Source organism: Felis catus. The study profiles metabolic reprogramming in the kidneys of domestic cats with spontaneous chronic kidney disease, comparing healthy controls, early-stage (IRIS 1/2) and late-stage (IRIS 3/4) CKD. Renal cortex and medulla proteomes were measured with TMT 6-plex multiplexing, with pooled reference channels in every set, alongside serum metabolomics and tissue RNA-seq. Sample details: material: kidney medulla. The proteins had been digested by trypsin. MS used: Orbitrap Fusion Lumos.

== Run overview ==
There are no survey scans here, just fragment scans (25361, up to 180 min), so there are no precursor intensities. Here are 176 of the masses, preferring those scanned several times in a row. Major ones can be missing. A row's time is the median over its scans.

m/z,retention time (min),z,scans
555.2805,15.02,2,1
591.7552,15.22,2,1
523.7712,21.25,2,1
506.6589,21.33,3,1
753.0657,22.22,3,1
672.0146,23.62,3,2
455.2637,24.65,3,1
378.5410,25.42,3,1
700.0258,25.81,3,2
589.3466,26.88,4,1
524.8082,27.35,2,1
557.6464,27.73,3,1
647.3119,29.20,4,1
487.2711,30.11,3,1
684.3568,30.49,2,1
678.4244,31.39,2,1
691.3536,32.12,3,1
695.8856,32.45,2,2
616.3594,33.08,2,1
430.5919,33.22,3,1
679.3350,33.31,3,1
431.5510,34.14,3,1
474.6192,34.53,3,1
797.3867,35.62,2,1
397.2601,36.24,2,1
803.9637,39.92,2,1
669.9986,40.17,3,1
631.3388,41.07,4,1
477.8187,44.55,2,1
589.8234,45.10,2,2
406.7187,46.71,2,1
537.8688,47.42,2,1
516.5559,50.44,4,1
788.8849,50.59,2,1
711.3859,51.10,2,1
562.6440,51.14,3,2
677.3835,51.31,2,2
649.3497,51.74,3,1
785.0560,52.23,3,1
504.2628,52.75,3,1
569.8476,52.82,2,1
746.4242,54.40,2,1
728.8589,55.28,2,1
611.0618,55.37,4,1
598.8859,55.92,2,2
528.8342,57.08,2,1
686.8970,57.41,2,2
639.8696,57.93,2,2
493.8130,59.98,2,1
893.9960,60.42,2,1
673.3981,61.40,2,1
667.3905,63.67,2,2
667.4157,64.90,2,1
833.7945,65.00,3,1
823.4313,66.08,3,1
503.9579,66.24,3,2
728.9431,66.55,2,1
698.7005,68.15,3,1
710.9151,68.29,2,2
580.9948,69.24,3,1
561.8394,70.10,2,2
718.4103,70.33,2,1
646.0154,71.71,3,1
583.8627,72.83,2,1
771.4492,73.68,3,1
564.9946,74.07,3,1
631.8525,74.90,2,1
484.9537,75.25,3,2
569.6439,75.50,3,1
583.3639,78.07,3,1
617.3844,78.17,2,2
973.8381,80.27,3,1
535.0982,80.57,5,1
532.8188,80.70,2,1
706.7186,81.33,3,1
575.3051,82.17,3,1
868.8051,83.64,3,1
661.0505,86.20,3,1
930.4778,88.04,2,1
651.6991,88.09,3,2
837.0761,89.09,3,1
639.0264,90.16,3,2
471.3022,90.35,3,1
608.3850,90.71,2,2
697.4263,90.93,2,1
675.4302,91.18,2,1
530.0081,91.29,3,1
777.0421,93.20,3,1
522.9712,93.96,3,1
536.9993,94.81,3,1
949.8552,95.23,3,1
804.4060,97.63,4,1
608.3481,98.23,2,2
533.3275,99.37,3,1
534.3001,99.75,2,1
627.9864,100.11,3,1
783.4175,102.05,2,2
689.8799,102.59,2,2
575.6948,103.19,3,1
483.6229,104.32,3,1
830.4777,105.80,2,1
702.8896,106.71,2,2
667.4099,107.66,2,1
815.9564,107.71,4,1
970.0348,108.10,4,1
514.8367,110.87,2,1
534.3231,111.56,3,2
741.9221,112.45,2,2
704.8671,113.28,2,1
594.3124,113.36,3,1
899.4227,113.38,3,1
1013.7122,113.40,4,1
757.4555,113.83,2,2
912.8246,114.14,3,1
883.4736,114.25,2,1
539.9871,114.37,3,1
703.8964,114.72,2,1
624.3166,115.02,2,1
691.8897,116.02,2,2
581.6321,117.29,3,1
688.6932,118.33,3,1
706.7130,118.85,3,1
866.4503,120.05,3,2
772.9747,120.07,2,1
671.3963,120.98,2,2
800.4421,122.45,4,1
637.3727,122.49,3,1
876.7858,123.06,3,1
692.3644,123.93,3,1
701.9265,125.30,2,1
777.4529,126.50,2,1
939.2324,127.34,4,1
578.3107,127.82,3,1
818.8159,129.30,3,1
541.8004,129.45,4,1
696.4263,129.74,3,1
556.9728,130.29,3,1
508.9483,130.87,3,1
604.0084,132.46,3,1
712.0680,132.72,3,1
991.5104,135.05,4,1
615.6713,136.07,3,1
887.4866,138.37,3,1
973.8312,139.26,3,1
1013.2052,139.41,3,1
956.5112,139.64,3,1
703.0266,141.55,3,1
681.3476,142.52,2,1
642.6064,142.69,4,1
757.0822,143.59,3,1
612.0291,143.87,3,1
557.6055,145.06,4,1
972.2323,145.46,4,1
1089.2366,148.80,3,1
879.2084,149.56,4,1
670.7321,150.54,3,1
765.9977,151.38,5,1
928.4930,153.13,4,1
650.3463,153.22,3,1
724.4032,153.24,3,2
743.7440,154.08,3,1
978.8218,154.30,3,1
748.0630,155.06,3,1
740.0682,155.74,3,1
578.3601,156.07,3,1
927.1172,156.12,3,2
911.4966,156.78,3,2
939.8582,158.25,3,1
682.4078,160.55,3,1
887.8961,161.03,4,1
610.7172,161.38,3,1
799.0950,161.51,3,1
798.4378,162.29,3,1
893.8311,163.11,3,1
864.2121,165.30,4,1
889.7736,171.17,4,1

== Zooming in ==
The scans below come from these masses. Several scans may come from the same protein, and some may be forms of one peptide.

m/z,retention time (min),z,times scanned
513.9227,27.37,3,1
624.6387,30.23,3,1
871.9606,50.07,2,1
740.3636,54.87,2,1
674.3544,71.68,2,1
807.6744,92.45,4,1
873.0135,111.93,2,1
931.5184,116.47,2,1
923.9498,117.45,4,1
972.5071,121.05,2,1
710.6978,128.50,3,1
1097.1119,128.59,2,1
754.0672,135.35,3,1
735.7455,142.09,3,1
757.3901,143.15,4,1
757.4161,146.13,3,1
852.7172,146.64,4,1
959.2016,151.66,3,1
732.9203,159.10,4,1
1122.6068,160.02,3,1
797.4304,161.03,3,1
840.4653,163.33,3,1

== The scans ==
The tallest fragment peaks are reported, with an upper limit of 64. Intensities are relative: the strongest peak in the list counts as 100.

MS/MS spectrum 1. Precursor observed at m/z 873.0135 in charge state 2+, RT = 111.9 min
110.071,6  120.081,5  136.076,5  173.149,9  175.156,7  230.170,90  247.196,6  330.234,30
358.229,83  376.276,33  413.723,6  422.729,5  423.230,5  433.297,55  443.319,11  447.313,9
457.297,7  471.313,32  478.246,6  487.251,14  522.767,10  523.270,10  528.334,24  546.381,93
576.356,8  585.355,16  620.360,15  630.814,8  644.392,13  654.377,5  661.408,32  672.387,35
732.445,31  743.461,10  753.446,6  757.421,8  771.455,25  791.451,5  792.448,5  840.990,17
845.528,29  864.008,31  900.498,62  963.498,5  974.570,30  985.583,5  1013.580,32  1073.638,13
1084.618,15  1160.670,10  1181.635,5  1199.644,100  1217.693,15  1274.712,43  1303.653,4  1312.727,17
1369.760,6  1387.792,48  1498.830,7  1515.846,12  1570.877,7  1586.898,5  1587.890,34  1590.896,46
Matched peaks: 376.276 [y1 +K(+229.16)]; 433.297 [y2 +G]; 546.381 [y3 +I]; 661.408 [y4 +D]; 732.445 [y5 +A]; 845.528 [y6 +L]; 974.570 [y7 +E]; 1073.638 [y8 +V]; 1160.670 [y9 +S]; 1217.693 [y10 +G]; 1274.712 [y11 +G]; 1387.792 [y12 +L]; 358.229 [b1 +(+229.16)-Q]; 471.313 [b2 +L]; 528.334 [b3 +G]; 585.355 [b4 +G]; 672.387 [b5 +S]; 771.455 [b6 +V]; 900.498 [b7 +E]; 1013.580 [b8 +L]; 1084.618 [b9 +A]; 1199.644 [b10 +D]; 1312.727 [b11 +I]; 1369.760 [b12 +G]; 654.377 [b5-H2O]; 753.446 [b6-H2O]; 1181.635 [b10-H2O]; 330.234 [a1]; 443.319 [a2]; 644.392 [a5]; 743.461 [a6]; 985.583 [a8]; 864.008 [precursor-H2O 2+]; 230.170 [tag ion]
Putative peptide: (+229.16)-QLGGSVELADIGK(+229.16)
Match confidence: 0.99
From: Cytosolic non-specific dipeptidase (CNDP2, A0ABI7X4T6)

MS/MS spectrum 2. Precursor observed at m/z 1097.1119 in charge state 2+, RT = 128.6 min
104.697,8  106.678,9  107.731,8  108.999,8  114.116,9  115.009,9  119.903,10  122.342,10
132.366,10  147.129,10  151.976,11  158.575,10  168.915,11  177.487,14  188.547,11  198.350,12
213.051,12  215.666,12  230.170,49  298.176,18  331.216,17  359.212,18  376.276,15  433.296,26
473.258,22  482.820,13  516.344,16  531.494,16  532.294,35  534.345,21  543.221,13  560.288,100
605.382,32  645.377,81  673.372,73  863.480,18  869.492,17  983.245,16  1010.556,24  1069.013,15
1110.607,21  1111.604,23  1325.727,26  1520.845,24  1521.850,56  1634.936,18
Matched peaks: 376.276 [y1 +K(+229.16)]; 433.296 [y2 +G]; 534.345 [y3 +T]; 605.382 [y4 +A]; 1110.607 [y8]; 1520.845 [y12]; 359.212 [b1 +(+229.16)-E]; 473.258 [b3 +GG]; 560.288 [b4 +S]; 673.372 [b5 +I]; 869.492 [b7 +PV]; 331.216 [a1]; 532.294 [a4]; 645.377 [a5]; 298.176 [int(SIP)]; 230.170 [tag ion]; 1111.604 [y8 isotope]
Putative peptide: (+229.16)-EGGSIPVTLTFQEATGK(+229.16)
Match confidence: 0.99
From: Cytosolic non-specific dipeptidase (CNDP2, A0ABI7X4T6)

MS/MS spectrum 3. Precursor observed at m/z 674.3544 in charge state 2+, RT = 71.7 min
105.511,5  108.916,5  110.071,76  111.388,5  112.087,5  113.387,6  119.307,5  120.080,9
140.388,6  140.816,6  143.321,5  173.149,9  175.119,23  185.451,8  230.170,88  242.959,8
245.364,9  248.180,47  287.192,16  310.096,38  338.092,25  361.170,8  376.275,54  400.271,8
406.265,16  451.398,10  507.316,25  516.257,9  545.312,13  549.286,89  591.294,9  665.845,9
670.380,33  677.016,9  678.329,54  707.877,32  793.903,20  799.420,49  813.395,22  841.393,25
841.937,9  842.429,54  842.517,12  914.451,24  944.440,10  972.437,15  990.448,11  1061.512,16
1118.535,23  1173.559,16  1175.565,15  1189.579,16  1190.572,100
Matched peaks: 376.275 [y1 +K(+229.16)]; 507.316 [y2 +M]; 670.380 [y3 +Y]; 799.420 [y4 +E]; 914.451 [y5 +D]; 1061.512 [y6 +F]; 287.192 [b1 +(+229.16)-G]; 549.286 [b3 +FD]; 678.329 [b4 +E]; 841.393 [b5 +Y]; 972.437 [b6 +M]; 406.265 [a2]; 813.395 [a5]; 944.440 [a6]; 665.845 [precursor-NH3 2+]; 120.080 [immonium F]; 230.170 [tag ion]
Putative peptide: (+229.16)-GFDEYMK(+229.16)
Match confidence: 0.99
From: Fatty acid binding protein 5 (A0ABI7W789)

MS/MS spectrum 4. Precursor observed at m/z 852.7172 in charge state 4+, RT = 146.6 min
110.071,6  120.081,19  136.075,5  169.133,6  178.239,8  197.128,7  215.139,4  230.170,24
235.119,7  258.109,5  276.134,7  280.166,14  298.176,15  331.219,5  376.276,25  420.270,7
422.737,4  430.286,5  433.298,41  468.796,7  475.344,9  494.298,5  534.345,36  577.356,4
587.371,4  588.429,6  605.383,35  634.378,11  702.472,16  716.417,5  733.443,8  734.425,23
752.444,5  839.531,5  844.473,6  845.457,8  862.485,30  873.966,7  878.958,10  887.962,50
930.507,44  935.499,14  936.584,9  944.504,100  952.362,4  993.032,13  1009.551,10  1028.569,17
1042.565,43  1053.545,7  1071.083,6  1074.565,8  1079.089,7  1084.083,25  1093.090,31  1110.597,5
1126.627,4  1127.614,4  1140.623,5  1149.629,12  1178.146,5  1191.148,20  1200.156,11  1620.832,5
Compared with scan 2, this peptide measures about 1214.63 Da heavier. Shared peaks include that scan's y1, y2, y3, y4 and y8.
Matched peaks: 376.276 [y1 +K(+229.16)]; 433.298 [y2 +G]; 534.345 [y3 +T]; 605.383 [y4 +A]; 734.425 [y5 +E]; 1009.551 [y7 +FQ]; 1110.597 [y8 +T]; 331.219 [b1 +(+229.16)-T]; 430.286 [b2 +V]; 577.356 [b3 +F]; 634.378 [b4 +G]; 733.443 [b5 +V]; 862.485 [b6 +E]; 1074.565 [b8 +PD]; 887.962 [b15 2+]; 944.504 [b16 2+ +I]; 993.032 [b17 2+ +P]; 1042.565 [b18 2+ +V]; 1093.090 [b19 2+ +T]; 1149.629 [b20 2+ +L]; 1200.156 [b21 2+ +T]; 587.371 [y4-H2O]; 716.417 [y5-H2O]; 845.457 [y6-NH3]; 422.737 [y6-H2O 2+]; 844.473 [b6-H2O]; 878.958 [b15-H2O 2+]; 935.499 [b16-H2O 2+]; 1084.083 [b19-H2O 2+]; 1140.623 [b20-H2O 2+]; 1191.148 [b21-H2O 2+]; 169.133 [int(PV-CO)]; 197.128 [int(PV)]; 215.139 [int(LT)]; 258.109 [int(QE)]; 276.134 [int(FQ)]; 280.166 [int(SIP-H2O)]; 298.176 [int(SIP)]; 120.081 [immonium F]; 230.170 [tag ion]
Putative peptide: (+229.16)-TVFGVEPDLTREGGSIPVTLTFQEATGK(+229.16)
Match confidence: 0.99
From: Cytosolic non-specific dipeptidase (CNDP2, A0ABI7X4T6)

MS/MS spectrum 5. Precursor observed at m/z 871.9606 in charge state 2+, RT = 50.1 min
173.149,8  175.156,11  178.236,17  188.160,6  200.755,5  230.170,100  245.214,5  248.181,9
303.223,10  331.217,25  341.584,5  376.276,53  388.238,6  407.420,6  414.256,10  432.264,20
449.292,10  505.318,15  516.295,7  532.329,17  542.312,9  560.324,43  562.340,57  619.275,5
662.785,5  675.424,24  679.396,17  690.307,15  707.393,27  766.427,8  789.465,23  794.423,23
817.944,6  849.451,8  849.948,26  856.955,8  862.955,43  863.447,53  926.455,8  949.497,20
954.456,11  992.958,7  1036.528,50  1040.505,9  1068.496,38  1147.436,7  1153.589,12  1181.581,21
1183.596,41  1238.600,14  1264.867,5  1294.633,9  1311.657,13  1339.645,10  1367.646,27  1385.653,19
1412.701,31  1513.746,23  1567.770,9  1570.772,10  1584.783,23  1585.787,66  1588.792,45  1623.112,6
Matched peaks: 376.276 [y1 +K(+229.16)]; 505.318 [y2 +E]; 562.340 [y3 +G]; 675.424 [y4 +L]; 789.465 [y5 +N]; 949.497 [y6 +C(+57.02)]; 1036.528 [y7 +S]; 1183.596 [y8 +F]; 1311.657 [y9 +Q]; 1412.701 [y10 +T]; 331.217 [b1 +(+229.16)-T]; 432.264 [b2 +T]; 560.324 [b3 +Q]; 707.393 [b4 +F]; 794.423 [b5 +S]; 954.456 [b6 +C(+57.02)]; 1068.496 [b7 +N]; 1181.581 [b8 +L]; 1238.600 [b9 +G]; 1367.646 [b10 +E]; 1294.633 [y9-NH3]; 414.256 [b2-H2O]; 542.312 [b3-H2O]; 303.223 [a1]; 532.329 [a3]; 679.396 [a4]; 766.427 [a5]; 926.455 [a6]; 1040.505 [a7]; 1153.589 [a8]; 1339.645 [a10]; 862.955 [precursor-H2O 2+]; 863.447 [precursor-NH3 2+]; 230.170 [tag ion]
Putative peptide: (+229.16)-TTQFSC(+57.02)NLGEK(+229.16)
Match confidence: 0.99
From: Fatty acid binding protein 5 (A0ABI7W789)

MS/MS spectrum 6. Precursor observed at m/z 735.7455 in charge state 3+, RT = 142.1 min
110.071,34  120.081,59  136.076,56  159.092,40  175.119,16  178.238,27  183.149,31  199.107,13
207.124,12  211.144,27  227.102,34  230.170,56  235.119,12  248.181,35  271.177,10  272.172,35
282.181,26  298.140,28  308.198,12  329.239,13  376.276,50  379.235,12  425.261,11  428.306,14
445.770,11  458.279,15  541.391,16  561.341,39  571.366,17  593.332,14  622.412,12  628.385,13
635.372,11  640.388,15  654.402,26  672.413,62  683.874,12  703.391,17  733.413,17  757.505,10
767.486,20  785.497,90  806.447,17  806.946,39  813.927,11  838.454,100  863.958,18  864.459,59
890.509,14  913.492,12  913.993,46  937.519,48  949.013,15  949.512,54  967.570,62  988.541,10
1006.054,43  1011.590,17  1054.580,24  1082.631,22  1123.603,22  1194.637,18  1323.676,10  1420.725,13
Matched peaks: 175.119 [y1 +R]; 425.261 [y3 +HL]; 838.454 [y7]; 937.519 [y8 +V]; 1123.603 [y9 +W]; 1194.637 [y10 +A]; 1323.676 [y11 +E]; 1420.725 [y12 +P]; 329.239 [b1 +(+229.16)-V]; 458.279 [b2 +E]; 571.366 [b3 +L]; 672.413 [b4 +T]; 785.497 [b5 +I]; 1011.590 [b7 +PE]; 1082.631 [b8 +A]; 271.177 [y2-NH3]; 654.402 [b4-H2O]; 767.486 [b5-H2O]; 757.505 [a5]; 298.140 [int(PEA)]; 110.071 [immonium H]; 159.092 [immonium W]; 230.170 [tag ion]
Putative peptide: (+229.16)-VELTIPEAWVGQEVHLR
Match confidence: 0.99
From: Mannosidase alpha class 2C member 1 (MAN2C1, A0ABI7ZXG2)

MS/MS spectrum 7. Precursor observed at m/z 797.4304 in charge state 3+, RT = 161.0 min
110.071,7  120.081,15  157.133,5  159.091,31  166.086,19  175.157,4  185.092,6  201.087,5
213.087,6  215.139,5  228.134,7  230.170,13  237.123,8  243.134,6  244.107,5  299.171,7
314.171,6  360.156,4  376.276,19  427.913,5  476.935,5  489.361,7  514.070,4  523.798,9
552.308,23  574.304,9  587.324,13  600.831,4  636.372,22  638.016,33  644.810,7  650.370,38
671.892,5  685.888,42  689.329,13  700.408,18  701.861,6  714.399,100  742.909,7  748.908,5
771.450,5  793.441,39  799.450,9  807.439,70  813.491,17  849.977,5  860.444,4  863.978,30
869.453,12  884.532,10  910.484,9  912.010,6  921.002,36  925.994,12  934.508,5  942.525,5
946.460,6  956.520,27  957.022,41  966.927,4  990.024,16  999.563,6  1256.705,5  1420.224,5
Matched peaks: 166.086 [y1 +F]; 237.123 [y2 +A]; 574.304 [b4]; 689.329 [b5 +D]; 523.798 [b6 2+ +K(+229.16)]; 552.308 [b7 2+ +G]; 600.831 [b8 2+ +P]; 650.370 [b9 2+ +V]; 685.888 [b10 2+ +A]; 714.399 [b11 2+ +G]; 807.439 [b12 2+ +W]; 863.978 [b13 2+ +L]; 921.002 [b14 2+ +N]; 956.520 [b15 2+ +A]; 946.460 [y8-NH3]; 201.087 [int(EA)]; 215.139 [int(LE-CO)]; 228.134 [int(LN)]; 243.134 [int(LE)]; 244.107 [int(GW)]; 299.171 [int(LNA)]; 314.171 [int(ALE)]; 120.081 [immonium F]; 159.091 [immonium W]; 230.170 [tag ion]; 957.022 [b15 2+ isotope]
Putative peptide: (+229.16)-GATDDK(+229.16)GPVAGWLNALEAF
Match confidence: 0.99
From: Cytosolic non-specific dipeptidase (CNDP2, A0ABI7X4T6)

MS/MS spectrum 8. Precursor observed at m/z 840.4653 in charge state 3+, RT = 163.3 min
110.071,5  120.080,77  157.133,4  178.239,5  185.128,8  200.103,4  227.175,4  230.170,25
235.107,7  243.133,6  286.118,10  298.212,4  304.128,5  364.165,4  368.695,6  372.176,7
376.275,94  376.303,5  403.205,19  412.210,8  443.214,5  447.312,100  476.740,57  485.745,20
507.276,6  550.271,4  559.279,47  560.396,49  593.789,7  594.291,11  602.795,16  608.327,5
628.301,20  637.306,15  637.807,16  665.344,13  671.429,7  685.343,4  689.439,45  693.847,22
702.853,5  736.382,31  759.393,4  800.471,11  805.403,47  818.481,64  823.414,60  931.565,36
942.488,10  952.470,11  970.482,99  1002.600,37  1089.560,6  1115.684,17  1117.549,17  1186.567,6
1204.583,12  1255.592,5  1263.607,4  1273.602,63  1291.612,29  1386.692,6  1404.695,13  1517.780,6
Matched peaks: 376.275 [y1 +K(+229.16)]; 447.312 [y2 +A]; 560.396 [y3 +L]; 689.439 [y4 +E]; 818.481 [y5 +E]; 931.565 [y6 +I]; 1002.600 [y7 +A]; 1115.684 [y8 +L]; 507.276 [b3 +(+229.16)-YGG]; 608.327 [b4 +T]; 665.344 [b5 +G]; 736.382 [b6 +A]; 823.414 [b7 +S]; 970.482 [b8 +F]; 1117.549 [b9 +F]; 1204.583 [b10 +S]; 1291.612 [b11 +S]; 1404.695 [b12 +I]; 1517.780 [b13 +L]; 671.429 [y4-H2O]; 800.471 [y5-H2O]; 805.403 [b7-H2O]; 952.470 [b8-H2O]; 1186.567 [b10-H2O]; 1273.602 [b11-H2O]; 1386.692 [b12-H2O]; 942.488 [a8]; 1089.560 [a9]; 157.133 [int(LA-CO)]; 185.128 [int(LA)]; 227.175 [int(IL)]; 235.107 [int(SF)]; 243.133 [int(IE)]; 298.212 [int(ILA)]; 372.176 [int(IEE)]; 443.214 [int(AIEE)]; 120.080 [immonium F]; 230.170 [tag ion]
Putative peptide: (+229.16)-YGGTGASFFSSILAIEELAK(+229.16)
Match confidence: 0.99
From: Short/branched chain specific acyl-CoA dehydrogenase, mitochondrial (ACADSB, A0ABI7X857)

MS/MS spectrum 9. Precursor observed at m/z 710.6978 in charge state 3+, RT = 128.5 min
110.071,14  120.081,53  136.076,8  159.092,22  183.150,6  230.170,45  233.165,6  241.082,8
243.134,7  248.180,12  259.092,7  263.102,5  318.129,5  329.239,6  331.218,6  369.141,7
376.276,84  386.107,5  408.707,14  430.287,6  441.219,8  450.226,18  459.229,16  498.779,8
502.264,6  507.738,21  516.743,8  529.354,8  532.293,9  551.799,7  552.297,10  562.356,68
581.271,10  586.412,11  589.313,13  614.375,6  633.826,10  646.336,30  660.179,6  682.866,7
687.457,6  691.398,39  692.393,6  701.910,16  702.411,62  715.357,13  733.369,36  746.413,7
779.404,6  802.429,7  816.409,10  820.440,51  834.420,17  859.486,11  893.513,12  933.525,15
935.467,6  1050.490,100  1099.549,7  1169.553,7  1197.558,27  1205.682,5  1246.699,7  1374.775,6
Matched peaks: 376.276 [y1 +K(+229.16)]; 562.356 [y2 +W]; 691.398 [y3 +E]; 820.440 [y4 +E]; 933.525 [y5 +L]; 331.218 [b1 +(+229.16)-T]; 532.293 [b4 +GGS]; 589.313 [b5 +G]; 646.336 [b6 +G]; 733.369 [b7 +S]; 834.420 [b8 +T]; 935.467 [b9 +T]; 1050.490 [b10 +D]; 1197.558 [b11 +F]; 802.429 [y4-H2O]; 715.357 [b7-H2O]; 816.409 [b8-H2O]; 241.082 [int(EE-H2O)]; 243.134 [int(LE)]; 259.092 [int(EE)]; 263.102 [int(DF)]; 318.129 [int(TTD)]; 120.081 [immonium F]; 159.092 [immonium W]; 230.170 [tag ion]
Putative peptide: (+229.16)-TGGSGGSTTDFLEEWK(+229.16)
Match confidence: 0.99
From: Pro-apoptotic WT1 regulator (PAWR, A0ABI7X3Y7)

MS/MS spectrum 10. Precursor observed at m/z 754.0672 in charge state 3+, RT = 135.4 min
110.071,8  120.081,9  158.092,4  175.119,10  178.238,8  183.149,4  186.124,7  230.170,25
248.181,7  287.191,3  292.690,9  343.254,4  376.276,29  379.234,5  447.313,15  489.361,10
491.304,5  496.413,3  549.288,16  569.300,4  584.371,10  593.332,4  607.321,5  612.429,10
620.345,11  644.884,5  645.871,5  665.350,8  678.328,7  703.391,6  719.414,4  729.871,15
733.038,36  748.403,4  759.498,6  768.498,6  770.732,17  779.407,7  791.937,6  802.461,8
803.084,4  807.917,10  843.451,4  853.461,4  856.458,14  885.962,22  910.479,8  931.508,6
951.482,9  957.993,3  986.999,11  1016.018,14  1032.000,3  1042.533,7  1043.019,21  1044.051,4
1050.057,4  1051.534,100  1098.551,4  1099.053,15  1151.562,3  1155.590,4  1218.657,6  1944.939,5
Against scan 3, this peptide measures about 912.49 Da heavier. Shared peaks include that scan's b1, b3 and b4.
Matched peaks: 175.119 [y1 +R]; 703.391 [y7]; 802.461 [y8 +V]; 931.508 [y9 +E]; 644.884 [y10 2+ +K(+229.16)]; 791.937 [y12 2+ +YM]; 856.458 [y13 2+ +E]; 287.191 [b1 +(+229.16)-G]; 549.288 [b3 +FD]; 678.328 [b4 +E]; 665.350 [b7 2+ +YMK(+229.16)]; 729.871 [b8 2+ +E]; 779.407 [b9 2+ +V]; 807.917 [b10 2+ +G]; 885.962 [b12 2+ +VG]; 951.482 [b13 2+ +M]; 986.999 [b14 2+ +A]; 158.092 [y1-NH3]; 120.081 [immonium F]; 230.170 [tag ion]
Putative peptide: (+229.16)-GFDEYMK(+229.16)EVGVGMALR
Match confidence: 0.99
From: Fatty acid binding protein 5 (A0ABI7W789)

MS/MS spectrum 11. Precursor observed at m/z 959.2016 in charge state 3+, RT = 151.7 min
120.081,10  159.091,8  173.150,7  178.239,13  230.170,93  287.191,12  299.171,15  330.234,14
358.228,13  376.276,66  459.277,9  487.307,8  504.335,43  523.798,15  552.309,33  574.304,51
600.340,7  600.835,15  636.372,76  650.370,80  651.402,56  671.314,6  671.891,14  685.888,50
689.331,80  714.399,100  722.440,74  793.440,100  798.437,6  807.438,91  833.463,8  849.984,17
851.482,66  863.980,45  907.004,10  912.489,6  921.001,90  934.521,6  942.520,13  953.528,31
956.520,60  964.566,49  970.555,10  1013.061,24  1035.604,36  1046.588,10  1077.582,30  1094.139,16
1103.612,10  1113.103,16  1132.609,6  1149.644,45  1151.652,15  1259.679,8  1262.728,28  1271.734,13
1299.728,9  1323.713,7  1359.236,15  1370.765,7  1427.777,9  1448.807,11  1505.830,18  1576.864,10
Against scan 7, this peptide measures about 485.31 Da heavier. Recurring here: scan 7's b8 2+, b9 2+, b10 2+, b11 2+, b12 2+, b13 2+, b14 2+ and b15 2+. Moved by the same mass: that scan's y1 to 651.402 (y3 here), y2 to 722.440 (y4 here).
Matched peaks: 376.276 [y1 +K(+229.16)]; 504.335 [y2 +Q]; 651.402 [y3 +F]; 722.440 [y4 +A]; 851.482 [y5 +E]; 964.566 [y6 +L]; 1035.604 [y7 +A]; 1149.644 [y8 +N]; 1262.728 [y9 +L]; 1448.807 [y10 +W]; 1505.830 [y11 +G]; 1576.864 [y12 +A]; 1094.139 [y16 2+]; 1151.652 [y17 2+ +D]; 1259.679 [y19 2+ +TD]; 287.191 [b1 +(+229.16)-G]; 358.228 [b2 +A]; 459.277 [b3 +T]; 574.304 [b4 +D]; 689.331 [b5 +D]; 1046.588 [b6 +K(+229.16)]; 523.798 [b6 2+]; 1103.612 [b7 +G]; 552.309 [b7 2+]; 600.835 [b8 2+ +P]; 1299.728 [b9 +V]; 650.370 [b9 2+]; 1370.765 [b10 +A]; 685.888 [b10 2+]; 1427.777 [b11 +G]; 714.399 [b11 2+]; 807.438 [b12 2+ +W]; 863.980 [b13 2+ +L]; 921.001 [b14 2+ +N]; 956.520 [b15 2+ +A]; 1013.061 [b16 2+ +L]; 1077.582 [b17 2+ +E]; 1113.103 [b18 2+ +A]; 487.307 [y2-NH3]; 907.004 [y15-NH3 2+]; 671.314 [b5-H2O]; 798.437 [b12-H2O 2+]; 912.489 [b14-NH3 2+]; 330.234 [a2]; 1271.734 [a9]; 953.528 [precursor-NH3 3+]; 299.171 [int(LNA)]; 120.081 [immonium F]; 159.091 [immonium W]; 230.170 [tag ion]
Putative peptide: (+229.16)-GATDDK(+229.16)GPVAGWLNALEAFQK(+229.16)
Match confidence: 0.99
From: Cytosolic non-specific dipeptidase (CNDP2, A0ABI7X4T6)

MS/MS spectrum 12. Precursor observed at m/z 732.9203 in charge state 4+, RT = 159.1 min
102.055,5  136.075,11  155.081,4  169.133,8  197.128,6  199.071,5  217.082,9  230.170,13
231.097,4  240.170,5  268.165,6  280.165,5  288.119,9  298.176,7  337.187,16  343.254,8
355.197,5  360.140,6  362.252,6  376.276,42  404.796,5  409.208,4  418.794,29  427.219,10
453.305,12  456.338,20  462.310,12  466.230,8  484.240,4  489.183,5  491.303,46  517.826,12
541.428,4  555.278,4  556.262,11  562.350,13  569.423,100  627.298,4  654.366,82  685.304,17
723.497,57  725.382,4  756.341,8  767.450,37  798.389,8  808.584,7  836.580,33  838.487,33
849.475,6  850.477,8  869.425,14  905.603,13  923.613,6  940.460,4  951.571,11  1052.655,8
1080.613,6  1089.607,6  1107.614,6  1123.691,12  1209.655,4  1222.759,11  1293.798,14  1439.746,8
Matched peaks: 376.276 [y1 +K(+229.16)]; 491.303 [y2 +D]; 654.366 [y3 +Y]; 767.450 [y4 +L]; 838.487 [y5 +A]; 951.571 [y6 +L]; 1080.613 [y7 +E]; 1209.655 [y8 +E]; 1439.746 [y10 +TE]; 343.254 [b1 +(+229.16)-I]; 456.338 [b2 +L]; 569.423 [b3 +I]; 723.497 [b5 +PG]; 836.580 [b6 +I]; 923.613 [b7 +S]; 1052.655 [b8 +E]; 1123.691 [b9 +A]; 1222.759 [b10 +V]; 1293.798 [b11 +A]; 905.603 [b7-H2O]; 541.428 [a3]; 808.584 [a6]; 155.081 [int(PG)]; 169.133 [int(PV-CO)]; 197.128 [int(PV)]; 199.071 [int(SE-H2O)]; 217.082 [int(SE)]; 231.097 [int(TE)]; 268.165 [int(IPG)]; 280.165 [int(PVT-H2O)]; 288.119 [int(SEA)]; 298.176 [int(PVT)]; 355.197 [int(PGIS)]; 360.140 [int(TEE)]; 427.219 [int(PVTE)]; 484.240 [int(PGISE)]; 489.183 [int(TEEE)]; 555.278 [int(PGISEA)]; 556.262 [int(PVTEE)]; 685.304 [int(PVTEEE)]; 102.055 [immonium E]; 136.075 [immonium Y]; 230.170 [tag ion]
Putative peptide: (+229.16)-ILIPGISEAVAPVTEEELALYDK(+229.16)
Match confidence: 0.99
From: Cytosolic non-specific dipeptidase (CNDP2, A0ABI7X4T6)

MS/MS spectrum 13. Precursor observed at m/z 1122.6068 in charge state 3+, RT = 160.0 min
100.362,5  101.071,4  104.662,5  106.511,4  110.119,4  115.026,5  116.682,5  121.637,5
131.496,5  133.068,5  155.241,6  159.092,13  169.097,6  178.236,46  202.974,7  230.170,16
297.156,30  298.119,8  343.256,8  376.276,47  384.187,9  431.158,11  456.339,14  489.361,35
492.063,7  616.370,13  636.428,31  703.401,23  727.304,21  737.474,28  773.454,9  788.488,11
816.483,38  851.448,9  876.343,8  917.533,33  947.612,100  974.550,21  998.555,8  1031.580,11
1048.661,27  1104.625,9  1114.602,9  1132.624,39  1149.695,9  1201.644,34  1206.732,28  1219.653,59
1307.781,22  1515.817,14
Matched peaks: 376.276 [y1 +K(+229.16)]; 489.361 [y2 +I]; 636.428 [y3 +F]; 737.474 [y4 +T]; 947.612 [y6 +PL]; 1048.661 [y7 +T]; 1206.732 [y9 +GT]; 1307.781 [y10 +T]; 343.256 [b1 +(+229.16)-L]; 456.339 [b2 +L]; 616.370 [b3 +C(+57.02)]; 703.401 [b4 +S]; 816.483 [b5 +I]; 917.533 [b6 +T]; 974.550 [b7 +G]; 1031.580 [b8 +G]; 1132.624 [b9 +T]; 1219.653 [b10 +S]; 1515.817 [b13 +PAQ]; 1114.602 [b9-H2O]; 1201.644 [b10-H2O]; 788.488 [a5]; 1104.625 [a9]; 169.097 [int(PA)]; 297.156 [int(PAQ)]; 384.187 [int(SPAQ)]; 431.158 [int(WED)]; 727.304 [int(PAQWED)]; 101.071 [immonium Q]; 159.092 [immonium W]; 230.170 [tag ion]
Putative peptide: (+229.16)-LLC(+57.02)SITGGTSPAQWEDITGTTPLTFIK(+229.16)
Match confidence: 0.99
From: Ankyrin 3 (ANK3, A0ABI7YNX8)

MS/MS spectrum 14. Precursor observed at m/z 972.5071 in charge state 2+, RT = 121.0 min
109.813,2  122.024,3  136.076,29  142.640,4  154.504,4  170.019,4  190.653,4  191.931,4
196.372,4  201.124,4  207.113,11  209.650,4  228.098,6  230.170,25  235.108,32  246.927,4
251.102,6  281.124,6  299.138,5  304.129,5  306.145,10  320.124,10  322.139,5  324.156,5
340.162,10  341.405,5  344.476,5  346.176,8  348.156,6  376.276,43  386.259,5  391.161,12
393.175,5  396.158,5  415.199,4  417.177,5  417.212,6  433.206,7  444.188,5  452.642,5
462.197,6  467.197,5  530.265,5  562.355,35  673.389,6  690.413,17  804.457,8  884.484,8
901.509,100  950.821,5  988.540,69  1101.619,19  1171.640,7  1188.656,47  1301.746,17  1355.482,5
Matched peaks: 376.276 [y1 +K(+229.16)]; 562.355 [y2 +W]; 690.413 [y3 +Q]; 804.457 [y4 +N]; 901.509 [y5 +P]; 988.540 [y6 +S]; 1101.619 [y7 +L]; 1188.656 [y8 +S]; 1301.746 [y9 +L]; 235.108 [b2 +YA]; 306.145 [b3 +A]; 393.175 [b4 +S]; 673.389 [y3-NH3]; 884.484 [y5-NH3]; 1171.640 [y8-NH3]; 462.197 [b5-H2O]; 207.113 [a2]; 201.124 [int(LS)]; 251.102 [int(SY)]; 340.162 [int(PNQ)]; 136.076 [immonium Y]; 230.170 [tag ion]
Putative peptide: YAASSYLSLSPNQWK(+229.16)
Match confidence: 0.99
From: Ig-like domain-containing protein (A0ABI7XQU7)

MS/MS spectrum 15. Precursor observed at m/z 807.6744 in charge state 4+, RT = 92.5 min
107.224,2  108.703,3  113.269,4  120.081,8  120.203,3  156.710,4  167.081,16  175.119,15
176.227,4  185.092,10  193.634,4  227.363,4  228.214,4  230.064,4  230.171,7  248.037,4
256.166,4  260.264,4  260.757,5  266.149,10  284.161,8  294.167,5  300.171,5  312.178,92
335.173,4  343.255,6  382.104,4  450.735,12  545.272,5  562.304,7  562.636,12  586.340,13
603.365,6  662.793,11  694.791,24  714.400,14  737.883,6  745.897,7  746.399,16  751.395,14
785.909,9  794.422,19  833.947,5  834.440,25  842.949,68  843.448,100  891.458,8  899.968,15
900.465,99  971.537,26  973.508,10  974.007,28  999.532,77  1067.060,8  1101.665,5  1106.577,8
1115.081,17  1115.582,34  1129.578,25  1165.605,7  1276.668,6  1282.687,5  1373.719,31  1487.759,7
Matched peaks: 175.119 [y1 +R]; 312.178 [y2 +H]; 745.897 [y13 2+]; 794.422 [y14 2+ +P]; 842.949 [y15 2+ +P]; 562.304 [y15 3+]; 899.968 [y16 2+ +N]; 973.508 [y17 2+ +F]; 1115.081 [y20 2+ +PSV]; 343.255 [b1 +(+229.16)-L]; 586.340 [b3 +NE]; 714.400 [b4 +Q]; 843.448 [b5 +E]; 900.465 [b6 +G]; 999.532 [b7 +V]; 1282.687 [b10 +PSV]; 294.167 [y2-H2O]; 785.909 [y14-NH3 2+]; 833.947 [y15-H2O 2+]; 834.440 [y15-NH3 2+]; 891.458 [y16-NH3 2+]; 1106.577 [y20-NH3 2+]; 1165.605 [b9-H2O]; 971.537 [a7]; 167.081 [int(PS-H2O)]; 185.092 [int(PS)]; 266.149 [int(VPS-H2O)]; 284.161 [int(VPS)]; 545.272 [int(PSVFN)]; 120.081 [immonium F]; 230.171 [tag ion]; 562.636 [y15 3+ isotope]; 1115.582 [y20 2+ isotope]
Putative peptide: (+229.16)-LNEQEGVPSVFNPPPSRPLQVNTADHR
Match confidence: 0.99
From: UBX domain-containing protein (FAF2, A0ABI7ZLQ4)

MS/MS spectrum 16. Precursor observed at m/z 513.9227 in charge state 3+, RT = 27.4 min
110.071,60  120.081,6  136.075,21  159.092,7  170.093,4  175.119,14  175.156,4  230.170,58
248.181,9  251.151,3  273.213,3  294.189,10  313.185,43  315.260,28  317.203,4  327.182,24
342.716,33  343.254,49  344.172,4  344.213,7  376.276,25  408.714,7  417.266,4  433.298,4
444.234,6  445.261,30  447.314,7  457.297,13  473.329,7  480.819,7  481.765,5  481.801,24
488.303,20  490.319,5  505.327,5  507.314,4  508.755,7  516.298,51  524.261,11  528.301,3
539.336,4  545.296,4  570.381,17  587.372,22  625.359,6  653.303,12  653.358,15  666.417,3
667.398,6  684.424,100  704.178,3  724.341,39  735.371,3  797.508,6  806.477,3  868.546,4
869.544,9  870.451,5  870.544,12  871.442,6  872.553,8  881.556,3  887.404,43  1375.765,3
Matched peaks: 175.119 [y1 +R]; 524.261 [y3 +YW]; 653.303 [y4 +E]; 724.341 [y5 +A]; 887.404 [y6 +Y]; 317.203 [b1 +(+229.16)-S]; 445.261 [b2 +Q]; 516.298 [b3 +A]; 653.358 [b4 +H]; 327.182 [b4 2+]; 408.714 [b5 2+ +Y]; 444.234 [b6 2+ +A]; 508.755 [b7 2+ +E]; 344.172 [y2-NH3]; 417.266 [a2]; 488.303 [a3]; 625.359 [a4]; 110.071 [immonium H]; 136.075 [immonium Y]; 159.092 [immonium W]; 230.170 [tag ion]
Putative peptide: (+229.16)-SQAHYAEYWR
Match confidence: 0.99
From: Enoyl-CoA delta isomerase 1 (ECI1, A0ABI7WFY7)

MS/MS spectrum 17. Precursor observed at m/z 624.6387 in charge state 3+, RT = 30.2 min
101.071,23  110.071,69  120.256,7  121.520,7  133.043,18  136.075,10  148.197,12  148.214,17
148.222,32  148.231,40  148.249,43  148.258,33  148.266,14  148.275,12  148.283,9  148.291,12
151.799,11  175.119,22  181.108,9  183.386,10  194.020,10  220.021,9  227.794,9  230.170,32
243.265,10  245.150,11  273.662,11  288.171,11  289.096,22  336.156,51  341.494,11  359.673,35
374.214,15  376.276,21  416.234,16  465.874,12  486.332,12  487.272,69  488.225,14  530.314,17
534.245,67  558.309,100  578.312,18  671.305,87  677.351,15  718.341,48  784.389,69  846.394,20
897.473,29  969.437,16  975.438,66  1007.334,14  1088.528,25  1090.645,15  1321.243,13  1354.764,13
Matched peaks: 175.119 [y1 +R]; 374.214 [y3 +AQ]; 534.245 [y4 +C(+57.02)]; 671.305 [y5 +H]; 336.156 [y5 2+]; 784.389 [y6 +L]; 897.473 [y7 +L]; 416.234 [b2 +(+229.16)-GE]; 487.272 [b3 +A]; 558.309 [b4 +A]; 718.341 [b5 +C(+57.02)]; 846.394 [b6 +Q]; 975.438 [b7 +E]; 1088.528 [b8 +L]; 530.314 [a4]; 289.096 [int(C(+57.02)Q)]; 101.071 [immonium Q]; 110.071 [immonium H]; 133.043 [immonium C(cam)]; 230.170 [tag ion]
Putative peptide: (+229.16)-GEAAC(+57.02)QELLHC(+57.02)AQR
Match confidence: 0.99
From: CARD domain-containing protein (NOL3, A0ABI7W7I4)

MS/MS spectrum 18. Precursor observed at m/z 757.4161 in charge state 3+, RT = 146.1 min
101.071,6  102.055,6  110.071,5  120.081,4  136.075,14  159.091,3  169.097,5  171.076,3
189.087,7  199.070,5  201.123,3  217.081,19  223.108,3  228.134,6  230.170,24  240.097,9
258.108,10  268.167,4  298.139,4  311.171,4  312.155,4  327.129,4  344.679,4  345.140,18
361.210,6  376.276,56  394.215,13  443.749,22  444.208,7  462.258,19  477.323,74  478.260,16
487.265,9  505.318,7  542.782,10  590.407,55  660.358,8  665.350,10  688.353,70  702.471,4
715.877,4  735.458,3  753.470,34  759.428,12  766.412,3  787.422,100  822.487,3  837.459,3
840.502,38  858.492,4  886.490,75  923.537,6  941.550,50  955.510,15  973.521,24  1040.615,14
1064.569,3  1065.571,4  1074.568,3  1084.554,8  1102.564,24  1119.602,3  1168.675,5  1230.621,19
Matched peaks: 376.276 [y1 +K(+229.16)]; 477.323 [y2 +T]; 590.407 [y3 +L]; 753.470 [y4 +Y]; 840.502 [y5 +S]; 941.550 [y6 +T]; 1040.615 [y7 +V]; 1168.675 [y8 +Q]; 955.510 [y15 2+]; 361.210 [b1 +(+229.16)-M]; 462.258 [b2 +T]; 688.353 [b4 +PE]; 787.422 [b5 +V]; 886.490 [b6 +V]; 973.521 [b7 +S]; 1102.564 [b8 +E]; 1230.621 [b9 +Q]; 735.458 [y4-H2O]; 822.487 [y5-H2O]; 923.537 [y6-H2O]; 1084.554 [b8-H2O]; 660.358 [a4]; 759.428 [a5]; 858.492 [a6]; 1074.568 [a8]; 171.076 [int(TS-H2O)]; 189.087 [int(TS)]; 199.070 [int(SE-H2O)]; 201.123 [int(VT)]; 217.081 [int(SE)]; 228.134 [int(QV)]; 240.097 [int(EQ-H2O)]; 258.108 [int(EQ)]; 327.129 [int(SEQ-H2O)]; 345.140 [int(SEQ)]; 444.208 [int(VSEQ)]; 101.071 [immonium Q]; 102.055 [immonium E]; 136.075 [immonium Y]; 230.170 [tag ion]
Putative peptide: (+229.16)-MTPEVVSEQVTSYLTK(+229.16)
Match confidence: 0.99
From: Cytosolic non-specific dipeptidase (CNDP2, A0ABI7X4T6)

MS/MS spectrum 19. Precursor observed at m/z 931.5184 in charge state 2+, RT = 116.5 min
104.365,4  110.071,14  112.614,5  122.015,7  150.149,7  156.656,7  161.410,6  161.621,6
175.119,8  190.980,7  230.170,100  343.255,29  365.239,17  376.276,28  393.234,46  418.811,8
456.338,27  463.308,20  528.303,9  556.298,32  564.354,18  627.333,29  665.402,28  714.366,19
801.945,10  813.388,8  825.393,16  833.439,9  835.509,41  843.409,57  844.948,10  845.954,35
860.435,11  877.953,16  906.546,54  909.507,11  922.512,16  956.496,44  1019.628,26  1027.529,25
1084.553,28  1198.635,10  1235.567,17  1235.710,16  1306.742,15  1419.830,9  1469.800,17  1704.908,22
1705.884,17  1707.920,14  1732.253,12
Matched peaks: 376.276 [y1 +K(+229.16)]; 463.308 [y2 +S]; 564.354 [y3 +T]; 665.402 [y4 +T]; 835.509 [y6 +GL]; 906.546 [y7 +A]; 1019.628 [y8 +I]; 1235.710 [y10 +SE]; 1306.742 [y11 +A]; 1469.800 [y12 +Y]; 393.234 [b1 +(+229.16)-Y]; 556.298 [b2 +Y]; 627.333 [b3 +A]; 714.366 [b4 +S]; 843.409 [b5 +E]; 956.496 [b6 +I]; 1027.529 [b7 +A]; 1084.553 [b8 +G]; 825.393 [b5-H2O]; 365.239 [a1]; 528.303 [a2]; 922.512 [precursor-H2O 2+]; 230.170 [tag ion]
Putative peptide: (+229.16)-YYASEIAGLTTSK(+229.16)
Match confidence: 0.99
From: Short/branched chain specific acyl-CoA dehydrogenase, mitochondrial (ACADSB, A0ABI7X857)

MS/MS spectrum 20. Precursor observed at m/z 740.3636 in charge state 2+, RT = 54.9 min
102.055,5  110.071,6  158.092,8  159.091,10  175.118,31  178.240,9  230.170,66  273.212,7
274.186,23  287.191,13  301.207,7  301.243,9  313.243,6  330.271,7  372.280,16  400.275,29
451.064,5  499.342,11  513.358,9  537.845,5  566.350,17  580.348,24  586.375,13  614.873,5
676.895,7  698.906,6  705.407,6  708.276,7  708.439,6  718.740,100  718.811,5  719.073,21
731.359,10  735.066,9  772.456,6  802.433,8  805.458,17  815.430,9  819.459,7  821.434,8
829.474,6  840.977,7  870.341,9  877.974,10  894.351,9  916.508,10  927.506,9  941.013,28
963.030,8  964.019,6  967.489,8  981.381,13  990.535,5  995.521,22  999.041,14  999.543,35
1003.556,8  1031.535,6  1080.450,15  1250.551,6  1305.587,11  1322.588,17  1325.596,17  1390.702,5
Matched peaks: 175.118 [y1 +R]; 708.276 [y7]; 894.351 [y8 +W]; 981.381 [y9 +S]; 1080.450 [y10 +V]; 287.191 [b1 +(+229.16)-G]; 400.275 [b2 +I]; 499.342 [b3 +V]; 586.375 [b4 +S]; 772.456 [b5 +W]; 829.474 [b6 +G]; 916.508 [b7 +S]; 158.092 [y1-NH3]; 372.280 [a2]; 731.359 [precursor-H2O 2+]; 159.091 [immonium W]; 230.170 [tag ion]
Putative peptide: (+229.16)-GIVSWGSGC(+57.02)GDR
Match confidence: 0.99
From: Coagulation factor XII (F12, A0ABI7YBM7)

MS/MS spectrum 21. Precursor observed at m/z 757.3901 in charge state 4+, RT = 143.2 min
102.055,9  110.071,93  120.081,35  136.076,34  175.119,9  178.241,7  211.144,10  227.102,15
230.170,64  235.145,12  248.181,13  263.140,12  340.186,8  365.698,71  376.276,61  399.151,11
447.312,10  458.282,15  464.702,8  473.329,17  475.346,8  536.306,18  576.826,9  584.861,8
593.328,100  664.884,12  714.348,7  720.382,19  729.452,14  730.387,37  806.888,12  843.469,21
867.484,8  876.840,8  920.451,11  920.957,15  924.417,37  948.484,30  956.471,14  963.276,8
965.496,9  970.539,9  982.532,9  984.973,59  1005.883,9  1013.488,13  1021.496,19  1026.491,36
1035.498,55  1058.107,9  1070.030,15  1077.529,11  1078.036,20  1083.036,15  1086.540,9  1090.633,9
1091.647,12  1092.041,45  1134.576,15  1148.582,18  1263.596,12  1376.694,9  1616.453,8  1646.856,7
Matched peaks: 376.276 [y1 +K(+229.16)]; 536.306 [y2 +C(+57.02)]; 593.328 [y3 +G]; 730.387 [y4 +H]; 365.698 [y4 2+]; 843.469 [y5 +L]; 458.282 [b2 +(+229.16)-ID]; 720.382 [b4 +FD]; 948.484 [b6 +LD]; 1077.529 [b7 +E]; 806.888 [b11 2+]; 920.451 [b14 2+ +VGA]; 984.973 [b15 2+ +E]; 1035.498 [b16 2+ +T]; 1092.041 [b17 2+ +L]; 1148.582 [b18 2+ +L]; 1026.491 [b16-H2O 2+]; 1083.036 [b17-H2O 2+]; 102.055 [immonium E]; 110.071 [immonium H]; 120.081 [immonium F]; 136.076 [immonium Y]; 230.170 [tag ion]; 920.957 [b14 2+ isotope]
Putative peptide: (+229.16)-IDFDLDEYTRDVGAETLLHGC(+57.02)K(+229.16) selected as M+1
Match confidence: 0.99
From: Cytosolic non-specific dipeptidase (CNDP2, A0ABI7X4T6)

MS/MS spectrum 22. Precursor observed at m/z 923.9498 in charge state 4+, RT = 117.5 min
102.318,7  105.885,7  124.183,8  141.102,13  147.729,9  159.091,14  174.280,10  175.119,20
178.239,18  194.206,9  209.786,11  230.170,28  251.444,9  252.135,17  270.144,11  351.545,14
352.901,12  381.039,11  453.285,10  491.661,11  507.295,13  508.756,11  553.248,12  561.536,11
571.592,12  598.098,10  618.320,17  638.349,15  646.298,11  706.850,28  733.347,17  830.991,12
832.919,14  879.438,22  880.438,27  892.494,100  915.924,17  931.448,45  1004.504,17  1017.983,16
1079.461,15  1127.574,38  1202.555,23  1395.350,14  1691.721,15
Matched peaks: 175.119 [y1 +R]; 618.320 [y6]; 733.347 [y7 +D]; 931.448 [y9 +PT]; 1127.574 [y11 +PV]; 879.438 [b6]; 706.850 [b12 2+]; 252.135 [int(GPP)]; 270.144 [int(PAT)]; 159.091 [immonium W]; 230.170 [tag ion]; 880.438 [b6 isotope]
Putative peptide: (+229.16)-TGPPC(+57.02)HPGPGPQPPGPSWPATFDPVPTDTPTGSR selected as M+1
Match confidence: 0.60
From: Protein phosphatase 6 regulatory subunit 1 (PPP6R1, A0ABI8AR28), if the peptide is right

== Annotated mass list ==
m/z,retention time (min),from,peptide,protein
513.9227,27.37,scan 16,(+229.16)-SQAHYAEYWR,ECI1
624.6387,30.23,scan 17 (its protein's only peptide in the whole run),(+229.16)-GEAAC(+57.02)QELLHC(+57.02)AQR,NOL3 (rests on one peptide)
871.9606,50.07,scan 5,(+229.16)-TTQFSC(+57.02)NLGEK(+229.16),Fatty acid binding protein 5 (A0ABI7W789)
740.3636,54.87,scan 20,(+229.16)-GIVSWGSGC(+57.02)GDR,F12
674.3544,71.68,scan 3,(+229.16)-GFDEYMK(+229.16),Fatty acid binding protein 5 (A0ABI7W789)
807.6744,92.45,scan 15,(+229.16)-LNEQEGVPSVFNPPPSRPLQVNTADHR,FAF2
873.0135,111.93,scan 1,(+229.16)-QLGGSVELADIGK(+229.16),CNDP2
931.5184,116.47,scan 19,(+229.16)-YYASEIAGLTTSK(+229.16),ACADSB
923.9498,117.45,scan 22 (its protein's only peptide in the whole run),(+229.16)-TGPPC(+57.02)HPGPGPQPPGPSWPATFDPVPTDTPTGSR selected as M+1 (uncertain),"PPP6R1, if the peptide is right (rests on one peptide)"
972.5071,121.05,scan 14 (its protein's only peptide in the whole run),YAASSYLSLSPNQWK(+229.16),Ig-like domain-containing protein (A0ABI7XQU7) (rests on one peptide)
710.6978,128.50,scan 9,(+229.16)-TGGSGGSTTDFLEEWK(+229.16),PAWR
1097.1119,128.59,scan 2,(+229.16)-EGGSIPVTLTFQEATGK(+229.16),CNDP2
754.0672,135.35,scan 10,(+229.16)-GFDEYMK(+229.16)EVGVGMALR,Fatty acid binding protein 5 (A0ABI7W789)
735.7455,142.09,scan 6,(+229.16)-VELTIPEAWVGQEVHLR,MAN2C1
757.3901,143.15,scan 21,(+229.16)-IDFDLDEYTRDVGAETLLHGC(+57.02)K(+229.16) selected as M+1,CNDP2
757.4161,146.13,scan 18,(+229.16)-MTPEVVSEQVTSYLTK(+229.16),CNDP2
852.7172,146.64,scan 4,(+229.16)-TVFGVEPDLTREGGSIPVTLTFQEATGK(+229.16),CNDP2
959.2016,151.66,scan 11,(+229.16)-GATDDK(+229.16)GPVAGWLNALEAFQK(+229.16),CNDP2
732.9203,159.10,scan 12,(+229.16)-ILIPGISEAVAPVTEEELALYDK(+229.16),CNDP2
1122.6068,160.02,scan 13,(+229.16)-LLC(+57.02)SITGGTSPAQWEDITGTTPLTFIK(+229.16),ANK3
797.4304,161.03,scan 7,(+229.16)-GATDDK(+229.16)GPVAGWLNALEAF,CNDP2
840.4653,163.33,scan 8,(+229.16)-YGGTGASFFSSILAIEELAK(+229.16),ACADSB

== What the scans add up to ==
- Scans 1, 2, 4, 7, 11, 12, 18 and 21: 8 peptides of Cytosolic non-specific dipeptidase (CNDP2, A0ABI7X4T6). These scans cover residues 54-66, 129-149, 257-301, 348-363 and 403-430 of its 475 residues.
- Scans 3, 5 and 10: 3 peptides of Fatty acid binding protein 5 (A0ABI7W789). These scans cover residues 213-228 and 257-267 of its 330 residues.
- Scans 8 and 19: 2 peptides of Short/branched chain specific acyl-CoA dehydrogenase, mitochondrial (ACADSB, A0ABI7X857). These scans cover residues 147-166 and 408-420 of its 468 residues.